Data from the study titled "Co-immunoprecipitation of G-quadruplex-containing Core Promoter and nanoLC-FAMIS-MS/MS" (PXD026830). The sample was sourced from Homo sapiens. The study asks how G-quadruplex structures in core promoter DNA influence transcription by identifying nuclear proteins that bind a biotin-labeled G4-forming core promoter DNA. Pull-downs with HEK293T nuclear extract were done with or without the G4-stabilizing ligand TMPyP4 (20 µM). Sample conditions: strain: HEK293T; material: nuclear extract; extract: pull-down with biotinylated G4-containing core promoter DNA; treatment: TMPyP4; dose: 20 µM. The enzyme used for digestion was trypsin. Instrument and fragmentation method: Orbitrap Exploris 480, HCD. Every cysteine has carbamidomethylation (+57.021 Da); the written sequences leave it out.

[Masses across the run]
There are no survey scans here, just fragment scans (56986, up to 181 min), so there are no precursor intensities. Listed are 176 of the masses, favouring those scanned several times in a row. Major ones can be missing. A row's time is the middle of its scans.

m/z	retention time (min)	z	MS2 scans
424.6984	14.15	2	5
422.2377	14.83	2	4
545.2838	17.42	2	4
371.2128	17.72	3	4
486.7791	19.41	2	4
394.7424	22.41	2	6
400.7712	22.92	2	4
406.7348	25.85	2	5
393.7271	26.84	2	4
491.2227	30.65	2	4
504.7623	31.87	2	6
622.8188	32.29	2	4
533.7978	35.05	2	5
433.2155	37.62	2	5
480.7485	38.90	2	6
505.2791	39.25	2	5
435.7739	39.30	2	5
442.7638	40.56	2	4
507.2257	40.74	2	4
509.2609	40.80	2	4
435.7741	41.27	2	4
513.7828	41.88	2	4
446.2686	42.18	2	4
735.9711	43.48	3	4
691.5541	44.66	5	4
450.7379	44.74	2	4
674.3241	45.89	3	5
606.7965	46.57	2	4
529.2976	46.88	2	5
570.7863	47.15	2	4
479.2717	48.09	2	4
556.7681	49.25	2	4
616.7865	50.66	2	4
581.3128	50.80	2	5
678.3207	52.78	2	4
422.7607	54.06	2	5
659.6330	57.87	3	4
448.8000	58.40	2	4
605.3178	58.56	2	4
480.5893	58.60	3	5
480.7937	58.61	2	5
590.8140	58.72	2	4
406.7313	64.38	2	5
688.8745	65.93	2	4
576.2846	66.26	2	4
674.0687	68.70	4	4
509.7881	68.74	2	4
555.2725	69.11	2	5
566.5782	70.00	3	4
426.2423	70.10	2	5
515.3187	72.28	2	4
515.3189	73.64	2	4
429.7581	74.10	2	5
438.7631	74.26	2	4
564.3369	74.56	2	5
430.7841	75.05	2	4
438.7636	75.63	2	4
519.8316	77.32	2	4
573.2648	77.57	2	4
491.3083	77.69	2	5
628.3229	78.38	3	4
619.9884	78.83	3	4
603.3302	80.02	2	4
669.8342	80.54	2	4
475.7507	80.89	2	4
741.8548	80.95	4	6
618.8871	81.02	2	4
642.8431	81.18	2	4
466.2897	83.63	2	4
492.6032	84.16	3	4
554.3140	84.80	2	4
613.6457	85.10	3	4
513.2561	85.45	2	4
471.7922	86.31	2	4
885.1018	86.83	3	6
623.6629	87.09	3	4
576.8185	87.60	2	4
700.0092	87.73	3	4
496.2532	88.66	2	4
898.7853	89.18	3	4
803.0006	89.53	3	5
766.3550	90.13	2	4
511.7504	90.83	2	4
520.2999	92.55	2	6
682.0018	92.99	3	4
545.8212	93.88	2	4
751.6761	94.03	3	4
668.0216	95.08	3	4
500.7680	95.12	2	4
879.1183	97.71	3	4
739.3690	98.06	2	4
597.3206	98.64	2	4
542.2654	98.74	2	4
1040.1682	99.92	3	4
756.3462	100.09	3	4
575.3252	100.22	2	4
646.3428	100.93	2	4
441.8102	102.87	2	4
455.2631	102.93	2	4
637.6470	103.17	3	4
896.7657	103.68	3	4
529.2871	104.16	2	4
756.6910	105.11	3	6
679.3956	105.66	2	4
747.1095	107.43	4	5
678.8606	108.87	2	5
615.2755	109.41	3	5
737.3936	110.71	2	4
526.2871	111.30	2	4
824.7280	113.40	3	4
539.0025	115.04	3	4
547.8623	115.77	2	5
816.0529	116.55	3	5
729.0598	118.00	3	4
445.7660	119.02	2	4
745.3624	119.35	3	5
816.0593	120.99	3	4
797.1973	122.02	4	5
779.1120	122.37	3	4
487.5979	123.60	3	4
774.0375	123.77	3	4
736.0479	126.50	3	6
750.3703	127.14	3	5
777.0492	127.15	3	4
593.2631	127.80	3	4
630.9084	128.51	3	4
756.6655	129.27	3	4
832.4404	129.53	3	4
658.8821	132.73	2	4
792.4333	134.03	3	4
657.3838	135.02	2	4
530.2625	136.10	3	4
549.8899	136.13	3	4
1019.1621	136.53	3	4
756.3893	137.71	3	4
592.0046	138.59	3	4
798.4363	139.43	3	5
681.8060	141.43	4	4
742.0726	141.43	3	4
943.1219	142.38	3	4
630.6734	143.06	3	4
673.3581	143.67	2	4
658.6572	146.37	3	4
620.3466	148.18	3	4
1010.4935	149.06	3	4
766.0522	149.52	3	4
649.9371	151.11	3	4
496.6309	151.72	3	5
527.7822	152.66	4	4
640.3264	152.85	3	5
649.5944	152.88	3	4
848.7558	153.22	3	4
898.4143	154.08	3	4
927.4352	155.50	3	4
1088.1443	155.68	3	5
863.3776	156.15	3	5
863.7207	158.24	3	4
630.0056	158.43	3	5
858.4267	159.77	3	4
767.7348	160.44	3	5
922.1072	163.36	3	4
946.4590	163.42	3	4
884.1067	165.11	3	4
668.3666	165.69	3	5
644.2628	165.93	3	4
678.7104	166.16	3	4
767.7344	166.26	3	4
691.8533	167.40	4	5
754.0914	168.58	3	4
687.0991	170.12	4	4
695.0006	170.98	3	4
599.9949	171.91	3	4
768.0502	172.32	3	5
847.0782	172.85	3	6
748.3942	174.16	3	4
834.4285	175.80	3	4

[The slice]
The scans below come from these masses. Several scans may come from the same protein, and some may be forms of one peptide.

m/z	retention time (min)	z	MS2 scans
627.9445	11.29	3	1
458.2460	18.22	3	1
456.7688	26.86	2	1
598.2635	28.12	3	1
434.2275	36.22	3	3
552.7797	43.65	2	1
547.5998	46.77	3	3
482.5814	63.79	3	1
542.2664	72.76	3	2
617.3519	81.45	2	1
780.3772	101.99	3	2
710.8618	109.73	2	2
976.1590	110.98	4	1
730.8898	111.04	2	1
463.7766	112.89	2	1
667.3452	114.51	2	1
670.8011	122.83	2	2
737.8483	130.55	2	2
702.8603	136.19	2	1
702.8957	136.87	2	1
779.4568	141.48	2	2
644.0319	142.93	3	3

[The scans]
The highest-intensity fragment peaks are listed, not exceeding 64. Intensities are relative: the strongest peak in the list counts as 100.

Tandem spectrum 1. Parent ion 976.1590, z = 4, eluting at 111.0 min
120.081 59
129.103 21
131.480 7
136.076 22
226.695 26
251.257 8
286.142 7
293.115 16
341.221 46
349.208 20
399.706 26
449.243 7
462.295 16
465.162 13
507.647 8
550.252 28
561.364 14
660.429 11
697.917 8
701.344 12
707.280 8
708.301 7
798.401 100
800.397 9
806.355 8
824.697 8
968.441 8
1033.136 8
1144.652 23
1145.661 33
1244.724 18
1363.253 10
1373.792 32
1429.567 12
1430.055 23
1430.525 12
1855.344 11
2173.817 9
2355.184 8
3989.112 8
Peak assignments:
798.401 → y8
120.081 → immonium F
341.221 → y3
399.706 → y8^2
129.103 → y1-18
701.344 → y7
1429.567 → b24^2
968.441 → b8
449.243 → y9^2
Putative peptide: TKFTM[+15.9949]DLDSDEDFSDFDEKTDDEDFVPSDASPPK
ID confidence: possible
Probable co-eluting peptide: YEDGIEVNQEIVVITTK, charge 2, m/z 975.51; its peaks: b2 293.115, y3 349.208, y4 462.295, b4 465.162, y5 561.364, y6 660.429

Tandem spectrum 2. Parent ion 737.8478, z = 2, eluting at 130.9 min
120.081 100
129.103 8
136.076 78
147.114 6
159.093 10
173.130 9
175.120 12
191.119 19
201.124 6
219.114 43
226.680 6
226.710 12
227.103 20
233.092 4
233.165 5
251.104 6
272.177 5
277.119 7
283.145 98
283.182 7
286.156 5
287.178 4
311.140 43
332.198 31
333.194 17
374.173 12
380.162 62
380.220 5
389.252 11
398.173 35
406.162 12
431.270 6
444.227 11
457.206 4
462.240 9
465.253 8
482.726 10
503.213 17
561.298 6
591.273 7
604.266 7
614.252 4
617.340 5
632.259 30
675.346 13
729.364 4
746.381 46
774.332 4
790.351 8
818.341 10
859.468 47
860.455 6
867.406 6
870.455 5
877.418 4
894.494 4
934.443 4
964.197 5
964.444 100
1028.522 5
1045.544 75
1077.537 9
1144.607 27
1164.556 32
Peak assignments:
120.081 → immonium F
964.444 → y7
283.145 → a2
136.076 → immonium Y
380.162 → b3-18
311.140 → b2
398.173 → b3
1164.556 → y9
632.259 → int PEFEE
227.103 → int PE
333.194 → y2
503.213 → int PEFE
406.162 → int EFE
374.173 → int PEF
444.227 → y3-18
818.341 → int PEFEEW
159.093 → immonium W
482.726 → y7^2
462.240 → y3
1077.537 → y8
173.130 → int SL-28
129.103 → y1-18
277.119 → int EF
147.114 → y1
201.124 → int SL
251.104 → int YS
233.092 → int YS-18
Putative peptide: FYSLPEFEEWK
ID confidence: confident

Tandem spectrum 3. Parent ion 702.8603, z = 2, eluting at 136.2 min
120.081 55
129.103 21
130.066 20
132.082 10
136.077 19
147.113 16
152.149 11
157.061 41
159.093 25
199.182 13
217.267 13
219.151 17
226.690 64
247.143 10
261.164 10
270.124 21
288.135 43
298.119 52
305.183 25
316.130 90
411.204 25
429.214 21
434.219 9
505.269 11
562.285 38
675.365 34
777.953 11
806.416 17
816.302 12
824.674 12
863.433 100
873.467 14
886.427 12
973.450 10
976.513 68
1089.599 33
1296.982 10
Peak assignments:
863.433 → y9
316.130 → b2
976.513 → y10
298.119 → b2-18
288.135 → a2
562.285 → y6
675.365 → y7
1089.599 → y11
305.183 → y3
411.204 → b3-18
159.093 → immonium W
129.103 → y1-18
429.214 → b3
806.416 → y8
147.113 → y1
505.269 → y5
Putative peptide: EWLLGMLGAESAK
ID confidence: confident

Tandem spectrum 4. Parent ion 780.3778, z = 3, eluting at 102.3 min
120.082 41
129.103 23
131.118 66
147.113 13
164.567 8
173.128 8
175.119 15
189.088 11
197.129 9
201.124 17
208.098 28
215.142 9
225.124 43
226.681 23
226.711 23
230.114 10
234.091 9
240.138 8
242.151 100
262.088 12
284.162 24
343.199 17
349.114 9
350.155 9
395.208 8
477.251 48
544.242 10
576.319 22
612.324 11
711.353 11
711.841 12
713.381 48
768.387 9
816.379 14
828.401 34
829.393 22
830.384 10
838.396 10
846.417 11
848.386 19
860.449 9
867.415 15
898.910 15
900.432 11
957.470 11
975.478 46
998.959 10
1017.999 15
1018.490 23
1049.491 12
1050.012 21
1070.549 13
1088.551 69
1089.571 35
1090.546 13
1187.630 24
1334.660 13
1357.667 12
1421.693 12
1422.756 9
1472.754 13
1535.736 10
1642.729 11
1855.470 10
Peak assignments:
242.151 → b2
1088.551 → y9
477.251 → y4
713.381 → y6
975.478 → y8
225.124 → b2-17
120.082 → immonium F
828.401 → y7
1187.630 → y10
129.103 → y1-18
576.319 → y5
848.386 → y14^2
343.199 → b3
201.124 → int SL
898.910 → y15^2
1070.549 → y9-18
147.113 → y1
1334.660 → y11
1049.491 → y18^2
262.088 → int TC
1421.693 → y12
711.353 → y12^2
957.470 → y8-18
900.432 → b8-18
189.088 → int TS
1535.736 → y13
998.959 → y17^2
230.114 → int QT
234.091 → int TC-28
173.128 → int SL-28
Putative peptide: LQTSLTCNSM[+15.9949]VLFDHVGCLK
ID confidence: confident

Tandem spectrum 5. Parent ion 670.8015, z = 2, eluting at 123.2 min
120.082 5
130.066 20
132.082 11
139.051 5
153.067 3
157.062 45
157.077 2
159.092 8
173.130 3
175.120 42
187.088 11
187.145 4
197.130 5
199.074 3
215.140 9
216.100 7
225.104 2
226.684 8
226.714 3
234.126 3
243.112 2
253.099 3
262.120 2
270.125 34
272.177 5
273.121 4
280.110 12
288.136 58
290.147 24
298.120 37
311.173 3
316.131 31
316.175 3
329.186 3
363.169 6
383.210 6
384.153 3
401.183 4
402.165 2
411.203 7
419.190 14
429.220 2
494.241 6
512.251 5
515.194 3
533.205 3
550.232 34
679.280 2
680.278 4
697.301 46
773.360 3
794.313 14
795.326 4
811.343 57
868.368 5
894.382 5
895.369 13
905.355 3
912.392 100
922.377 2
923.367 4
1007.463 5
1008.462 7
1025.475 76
Peak assignments:
912.392 → y7
1025.475 → y8
288.136 → a2
811.343 → y6
697.301 → y5
175.120 → y1
298.120 → b2-18
550.232 → y4
316.131 → b2
290.147 → y2
419.190 → y3
794.313 → y6-17
895.369 → y7-17
215.140 → int LT
159.092 → immonium W
411.203 → b3-18
216.100 → int TN
363.169 → int TNF
512.251 → b4-18
1007.463 → y8-18
197.130 → int LT-18
120.082 → immonium F
894.382 → y7-18
401.183 → y3-18
187.145 → int LT-28
680.278 → y5-17
273.121 → y2-17
234.126 → int NF-28
533.205 → y4-17
329.186 → int LTN
311.173 → int LTN-18
773.360 → b6-18
429.220 → b3
402.165 → y3-17
262.120 → int NF
Putative peptide: EWLTNFMEDR
ID confidence: confident

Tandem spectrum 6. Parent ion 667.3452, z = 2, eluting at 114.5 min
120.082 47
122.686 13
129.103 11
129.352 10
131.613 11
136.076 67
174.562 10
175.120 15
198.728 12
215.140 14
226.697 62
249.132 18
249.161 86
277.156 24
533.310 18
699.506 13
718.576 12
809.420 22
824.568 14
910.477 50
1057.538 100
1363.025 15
Peak assignments:
1057.538 → y9
249.161 → a2
136.076 → immonium Y
910.477 → y8
120.082 → immonium F
277.156 → b2
809.420 → y7
533.310 → y5
175.120 → y1
Putative peptide: YIFTM[+31.9898]LSSLAR
ID confidence: probable

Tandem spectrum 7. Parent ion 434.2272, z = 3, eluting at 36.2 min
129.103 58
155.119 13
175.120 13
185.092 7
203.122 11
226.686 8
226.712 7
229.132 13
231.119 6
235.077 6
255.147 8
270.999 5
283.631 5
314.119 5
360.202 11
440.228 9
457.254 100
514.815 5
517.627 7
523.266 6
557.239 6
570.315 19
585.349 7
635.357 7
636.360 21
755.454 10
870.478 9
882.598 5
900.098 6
Peak assignments:
457.254 → y4
175.120 → y1
229.132 → y4^2
360.202 → y3
755.454 → y7
440.228 → y4-17
870.478 → y8
585.349 → y5
185.092 → b2
235.077 → int SM[+15.9949]
314.119 → b3-18
Putative peptide: PSM[+15.9949]VDGLKPGQR
ID confidence: confident

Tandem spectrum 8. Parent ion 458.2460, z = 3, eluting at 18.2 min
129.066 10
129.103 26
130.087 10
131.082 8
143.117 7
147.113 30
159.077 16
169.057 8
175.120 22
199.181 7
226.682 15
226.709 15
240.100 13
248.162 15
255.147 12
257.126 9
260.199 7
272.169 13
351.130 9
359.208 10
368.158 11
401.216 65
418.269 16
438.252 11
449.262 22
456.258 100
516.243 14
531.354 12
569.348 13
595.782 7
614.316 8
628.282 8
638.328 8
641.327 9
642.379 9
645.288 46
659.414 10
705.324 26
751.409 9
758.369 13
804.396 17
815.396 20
Peak assignments:
456.258 → y4
705.324 → b6
175.120 → y1
804.396 → b7
272.169 → y2
569.348 → y5
255.147 → y2-17
438.252 → y4-18
359.208 → y3
641.327 → b6-64
614.316 → y11-17^2
Putative peptide: KTQM[+15.9949]AEVLPSPR
ID confidence: confident
Probable co-eluting peptide: TGLEDPER, charge 2, m/z 458.72; its peaks: b2 159.077, y3 401.216, y4 516.243, y5 645.288, y6 758.369, y7 815.396

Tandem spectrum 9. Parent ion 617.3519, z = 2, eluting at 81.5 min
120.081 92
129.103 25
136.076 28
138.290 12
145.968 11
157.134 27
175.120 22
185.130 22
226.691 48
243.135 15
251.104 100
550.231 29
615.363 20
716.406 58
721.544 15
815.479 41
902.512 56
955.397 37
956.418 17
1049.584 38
Peak assignments:
120.081 → immonium F
716.406 → y6
902.512 → y8
815.479 → y7
1049.584 → y9
157.134 → a2
175.120 → y1
185.130 → b2
615.363 → y5
Putative peptide: LAFSVTNNVIR
ID confidence: confident

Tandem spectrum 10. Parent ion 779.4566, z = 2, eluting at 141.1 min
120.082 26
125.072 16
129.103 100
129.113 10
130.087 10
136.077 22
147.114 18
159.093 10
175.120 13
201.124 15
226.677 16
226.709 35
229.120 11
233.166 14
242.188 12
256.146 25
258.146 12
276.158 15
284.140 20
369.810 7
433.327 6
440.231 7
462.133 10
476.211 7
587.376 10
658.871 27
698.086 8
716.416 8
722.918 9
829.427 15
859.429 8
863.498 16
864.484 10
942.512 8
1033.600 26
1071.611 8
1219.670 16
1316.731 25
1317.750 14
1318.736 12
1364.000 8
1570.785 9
Peak assignments:
129.103 → y1-18
658.871 → y11^2
1033.600 → y9
120.082 → immonium F
1316.731 → y11
147.114 → y1
863.498 → y7
1219.670 → y10
276.158 → y2
242.188 → b2
258.146 → y2-18
130.087 → y1-17
159.093 → immonium W
587.376 → y5
722.918 → y12^2
716.416 → y6
Putative peptide: LKPWGLFEVLVEK
ID confidence: confident

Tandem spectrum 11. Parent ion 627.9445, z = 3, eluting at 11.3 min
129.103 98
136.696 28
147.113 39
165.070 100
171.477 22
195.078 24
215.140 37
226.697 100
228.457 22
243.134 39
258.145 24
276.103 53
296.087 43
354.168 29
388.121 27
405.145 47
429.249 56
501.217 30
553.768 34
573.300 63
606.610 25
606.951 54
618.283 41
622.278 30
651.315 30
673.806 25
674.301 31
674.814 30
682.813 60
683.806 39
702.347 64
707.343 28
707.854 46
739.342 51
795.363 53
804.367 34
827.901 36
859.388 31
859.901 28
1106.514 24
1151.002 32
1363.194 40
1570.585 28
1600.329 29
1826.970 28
Peak assignments:
129.103 → y1-18
702.347 → y7
573.300 → y6
682.813 → y12^2
429.249 → y4
276.103 → b2
795.363 → y14-17^2
739.342 → y13^2
405.145 → b3
618.283 → y11^2
243.134 → int EI
147.113 → y1
215.140 → int EI-28
553.768 → y10^2
859.388 → y15-17^2
674.301 → y12-17^2
501.217 → int EIEE
622.278 → parent-17^3
388.121 → b3-17
673.806 → y12-18^2
606.610 → parent-64^3
1106.514 → y10
258.145 → y2-17
Putative peptide: M[+15.9949]QEIEEM[+15.9949]EKESGPGQK
ID confidence: confident

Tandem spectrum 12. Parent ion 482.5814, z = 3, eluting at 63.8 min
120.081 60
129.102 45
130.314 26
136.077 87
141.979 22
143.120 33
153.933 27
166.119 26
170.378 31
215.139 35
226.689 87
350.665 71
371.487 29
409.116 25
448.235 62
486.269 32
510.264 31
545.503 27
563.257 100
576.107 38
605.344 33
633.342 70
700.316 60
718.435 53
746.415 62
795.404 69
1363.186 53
Peak assignments:
563.257 → y4
350.665 → y5^2
633.342 → b5
795.404 → y6-18
448.235 → y3
746.415 → b6
120.081 → immonium F
700.316 → y5
605.344 → a5
486.269 → b4
Putative peptide: RLESFLHDSWR
ID confidence: confident

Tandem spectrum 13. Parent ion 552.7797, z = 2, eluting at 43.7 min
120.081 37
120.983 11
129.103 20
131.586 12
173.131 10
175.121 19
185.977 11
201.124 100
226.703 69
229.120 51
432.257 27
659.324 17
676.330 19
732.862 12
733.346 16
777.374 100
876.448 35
Peak assignments:
777.374 → y7
201.124 → a2
229.120 → b2
876.448 → y8
432.257 → y4
175.121 → y1
676.330 → y6
Putative peptide: DLVTEDTGVR
ID confidence: confident

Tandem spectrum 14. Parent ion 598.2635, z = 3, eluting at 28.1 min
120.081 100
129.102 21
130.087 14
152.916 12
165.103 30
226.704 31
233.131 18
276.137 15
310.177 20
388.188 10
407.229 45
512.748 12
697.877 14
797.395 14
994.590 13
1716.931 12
Peak assignments:
120.081 → immonium F
407.229 → y3
129.102 → y1-18
310.177 → y2
276.137 → b2
130.087 → y1-17
797.395 → y6
Putative peptide: FQEEM[+15.9949]DTVM[+15.9949]KDPYK
ID confidence: probable

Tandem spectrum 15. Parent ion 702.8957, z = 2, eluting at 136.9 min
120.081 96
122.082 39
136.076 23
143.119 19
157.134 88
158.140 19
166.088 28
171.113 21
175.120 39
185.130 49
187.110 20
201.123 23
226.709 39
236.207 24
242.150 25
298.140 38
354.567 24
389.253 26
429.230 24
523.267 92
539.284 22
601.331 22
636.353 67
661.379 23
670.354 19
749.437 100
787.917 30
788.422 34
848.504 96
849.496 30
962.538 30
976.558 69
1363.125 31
Peak assignments:
749.437 → y7
848.504 → y8
523.267 → y5
976.558 → y9
636.353 → y6
175.120 → y1
298.140 → b3-18
242.150 → int LQ
429.230 → b4
136.076 → immonium Y
601.331 → y11-17^2
539.284 → b5-18
171.113 → int LG
187.110 → b2
143.119 → int LG-28
Putative peptide: VSELQVLLGYAGR
ID confidence: confident

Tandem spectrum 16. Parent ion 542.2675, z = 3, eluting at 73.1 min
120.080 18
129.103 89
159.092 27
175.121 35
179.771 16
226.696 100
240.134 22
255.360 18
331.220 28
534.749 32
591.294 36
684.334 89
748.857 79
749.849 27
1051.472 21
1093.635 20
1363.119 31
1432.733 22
Peak assignments:
684.334 → y10^2
748.857 → y11^2
591.294 → y9^2
175.121 → y1
534.749 → y8^2
331.220 → y2
159.092 → immonium W
240.134 → b2-18
1051.472 → y8-17
120.080 → immonium F
Putative peptide: KEWLTNFMEDRR
ID confidence: confident

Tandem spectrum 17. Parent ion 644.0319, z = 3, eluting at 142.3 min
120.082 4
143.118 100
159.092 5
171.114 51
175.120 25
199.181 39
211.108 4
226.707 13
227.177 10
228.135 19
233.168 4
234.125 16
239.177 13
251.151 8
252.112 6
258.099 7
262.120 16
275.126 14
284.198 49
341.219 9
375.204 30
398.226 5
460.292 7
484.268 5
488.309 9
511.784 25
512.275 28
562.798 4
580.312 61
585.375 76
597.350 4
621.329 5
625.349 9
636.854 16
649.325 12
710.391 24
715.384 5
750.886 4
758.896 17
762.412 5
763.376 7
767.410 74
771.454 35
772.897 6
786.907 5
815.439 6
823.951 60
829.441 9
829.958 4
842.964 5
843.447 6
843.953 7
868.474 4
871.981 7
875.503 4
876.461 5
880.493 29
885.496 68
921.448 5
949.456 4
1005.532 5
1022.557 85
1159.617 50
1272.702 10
Peak assignments:
143.118 → a2
1022.557 → y8
585.375 → y5
767.410 → y12^2
885.496 → y7
823.951 → y13^2
171.114 → b2
284.198 → b3
199.181 → int LL-28
771.454 → y6
375.204 → int INF
880.493 → y14^2
175.120 → y1
511.784 → y8^2
710.391 → y11^2
228.135 → int IN
758.896 → y12-17^2
636.854 → y10^2
262.120 → int NF
234.125 → int NF-28
275.126 → int HH
1272.702 → y10
227.177 → int LL
341.219 → int LIN
251.151 → int IH
871.981 → y14-17^2
815.439 → y13-17^2
252.112 → int HN
159.092 → immonium W
1005.532 → y8-17
868.474 → y7-17
120.082 → immonium F
Putative peptide: GLLINFIHHNWPSLLR
ID confidence: confident

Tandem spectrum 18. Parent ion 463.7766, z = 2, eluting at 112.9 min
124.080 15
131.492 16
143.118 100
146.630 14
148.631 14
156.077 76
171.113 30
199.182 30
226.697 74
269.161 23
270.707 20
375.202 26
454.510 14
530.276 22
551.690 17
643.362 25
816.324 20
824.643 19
Peak assignments:
143.118 → a2
156.077 → y1
171.113 → b2
375.202 → int INF
643.362 → y5
269.161 → y2
530.276 → y4
Putative peptide: GLLINFIH
ID confidence: confident

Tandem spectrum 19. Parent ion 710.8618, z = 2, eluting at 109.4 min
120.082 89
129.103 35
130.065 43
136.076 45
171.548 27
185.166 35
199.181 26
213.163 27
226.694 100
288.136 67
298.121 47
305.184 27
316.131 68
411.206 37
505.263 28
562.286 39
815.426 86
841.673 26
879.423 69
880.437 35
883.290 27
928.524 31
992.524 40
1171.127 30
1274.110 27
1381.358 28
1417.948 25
Against scan 3, the neutral mass is about 16.00 Da heavier. The peaks in common include that scan's b2, y3, y5 and y6. Moved by the same mass: that scan's y9 to 879.423, y10 to 992.524.
Peak assignments:
815.426 → y9-64
879.423 → y9
316.131 → b2
288.136 → a2
298.121 → b2-18
992.524 → y10
562.286 → y6
411.206 → b3-18
129.103 → y1-18
505.263 → y5
305.184 → y3
Putative peptide: EWLLGM[+15.9949]LGAESAK
ID confidence: confident

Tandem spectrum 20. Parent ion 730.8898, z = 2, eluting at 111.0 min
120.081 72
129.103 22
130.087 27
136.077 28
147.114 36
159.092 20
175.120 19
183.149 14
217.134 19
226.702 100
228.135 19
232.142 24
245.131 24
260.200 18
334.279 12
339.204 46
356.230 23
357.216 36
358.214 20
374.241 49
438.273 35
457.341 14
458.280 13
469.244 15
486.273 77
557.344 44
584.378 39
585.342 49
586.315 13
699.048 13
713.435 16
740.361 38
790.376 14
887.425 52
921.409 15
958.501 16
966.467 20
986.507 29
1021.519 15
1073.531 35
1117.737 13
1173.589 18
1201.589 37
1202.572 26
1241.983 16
Peak assignments:
120.081 → immonium F
887.425 → b6
740.361 → b5
1201.589 → b9
147.114 → y1
1073.531 → b8
986.507 → b7
136.077 → immonium Y
130.087 → y1-17
129.103 → y1-18
159.092 → immonium W
1173.589 → a9
260.200 → y2
958.501 → a7
Putative peptide: SRFWYFVSQLK
ID confidence: probable

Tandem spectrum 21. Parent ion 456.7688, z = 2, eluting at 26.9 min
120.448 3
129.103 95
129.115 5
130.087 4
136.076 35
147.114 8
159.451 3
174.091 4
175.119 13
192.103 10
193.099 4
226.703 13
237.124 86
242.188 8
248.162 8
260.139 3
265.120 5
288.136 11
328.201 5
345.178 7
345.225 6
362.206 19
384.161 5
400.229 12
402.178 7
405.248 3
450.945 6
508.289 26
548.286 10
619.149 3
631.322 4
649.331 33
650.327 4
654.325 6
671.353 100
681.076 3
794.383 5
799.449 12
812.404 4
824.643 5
Peak assignments:
671.353 → y5
136.076 → immonium Y
508.289 → y4
175.119 → y1
799.449 → y6
400.229 → y6^2
242.188 → b2
345.225 → y3
654.325 → y5-17
129.115 → immonium R
328.201 → y3-17
405.248 → b3
Putative peptide: LKYYGLR
ID confidence: confident

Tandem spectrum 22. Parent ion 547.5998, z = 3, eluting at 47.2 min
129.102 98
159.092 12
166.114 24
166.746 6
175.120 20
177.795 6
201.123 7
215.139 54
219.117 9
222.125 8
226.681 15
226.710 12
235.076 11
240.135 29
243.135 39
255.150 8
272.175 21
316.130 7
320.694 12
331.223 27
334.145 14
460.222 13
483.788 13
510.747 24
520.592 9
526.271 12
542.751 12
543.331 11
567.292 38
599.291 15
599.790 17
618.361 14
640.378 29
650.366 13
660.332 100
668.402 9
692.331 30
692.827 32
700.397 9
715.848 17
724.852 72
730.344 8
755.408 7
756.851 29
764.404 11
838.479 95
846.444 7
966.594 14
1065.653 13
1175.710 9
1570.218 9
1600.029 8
Relative to scan 16, the neutral mass is about 16.00 Da heavier. Recurring here: scan 16's y1 and y2. Shifted by that mass, divided by the ion's charge: that scan's y8^2 to 542.751, y9^2 to 599.291, y10^2 to 692.331, y11^2 to 756.851.
Peak assignments:
660.332 → y10-64^2
724.852 → y11-64^2
567.292 → y9-64^2
692.827 → y10^2+i
692.331 → y10^2
240.135 → b2-18
756.851 → y11^2
331.223 → y2
510.747 → y8-64^2
166.114 → y2^2
175.120 → y1
599.790 → y9^2+i
599.291 → y9^2
159.092 → immonium W
542.751 → y8^2
526.271 → parent-64^3
Putative peptide: KEWLTNFM[+15.9949]EDRR
ID confidence: confident

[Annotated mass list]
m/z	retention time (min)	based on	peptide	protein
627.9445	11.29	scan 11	M[+15.9949]QEIEEM[+15.9949]EKESGPGQK	SRPK1
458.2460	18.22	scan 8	KTQM[+15.9949]AEVLPSPR	TOP2A
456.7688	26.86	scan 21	LKYYGLR	TOP2A
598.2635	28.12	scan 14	FQEEM[+15.9949]DTVM[+15.9949]KDPYK	GNL2
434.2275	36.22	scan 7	PSM[+15.9949]VDGLKPGQR	TOP2A
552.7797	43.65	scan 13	DLVTEDTGVR	GNL2
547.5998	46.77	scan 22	KEWLTNFM[+15.9949]EDRR	TOP2A (or a close relative)
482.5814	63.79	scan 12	RLESFLHDSWR	RPL7L1
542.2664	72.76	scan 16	KEWLTNFMEDRR	TOP2A (or a close relative)
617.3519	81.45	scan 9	LAFSVTNNVIR	NUP188
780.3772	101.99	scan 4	LQTSLTCNSM[+15.9949]VLFDHVGCLK	TOP2A
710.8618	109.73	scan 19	EWLLGM[+15.9949]LGAESAK	TOP2A
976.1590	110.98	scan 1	TKFTM[+15.9949]DLDSDEDFSDFDEKTDDEDFVPSDASPPK (uncertain)	TOP2A, if the peptide is right
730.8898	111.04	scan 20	SRFWYFVSQLK	RPL18A
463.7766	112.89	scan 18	GLLINFIH	TOP2A (or a close relative)
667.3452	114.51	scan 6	YIFTM[+31.9898]LSSLAR	TOP2A
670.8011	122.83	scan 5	EWLTNFMEDR	TOP2A (or a close relative)
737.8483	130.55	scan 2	FYSLPEFEEWK	TOP2A
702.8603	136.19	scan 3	EWLLGMLGAESAK	TOP2A
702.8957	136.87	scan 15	VSELQVLLGYAGR	PIAS1
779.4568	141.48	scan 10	LKPWGLFEVLVEK	SRPK1
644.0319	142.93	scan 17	GLLINFIHHNWPSLLR	TOP2A

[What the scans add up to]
- Scans 2, 3, 4, 5, 6, 7, 8, 16, 17, 18, 19, 21 and 22: 11 peptides of DNA topoisomerase 2-alpha (TOP2A, P11388). These scans cover residues 551-566, 589-599, 662-673, 716-727, 805-815, 991-1010, 1027-1033, 1035-1047 and 1204-1215 of its 1531 residues. 3 of the peptides could also come from a close relative. Scan 1 may belong here too.
- Scans 10 and 11: 2 peptides of SRSF protein kinase 1 (SRPK1, Q96SB4). These scans cover residues 286-301 and 603-615 of its 655 residues.
- Scans 13 and 14: 2 peptides of Nucleolar GTP-binding protein 2 (GNL2, Q13823). These scans cover residues 95-108 and 181-190 of its 731 residues.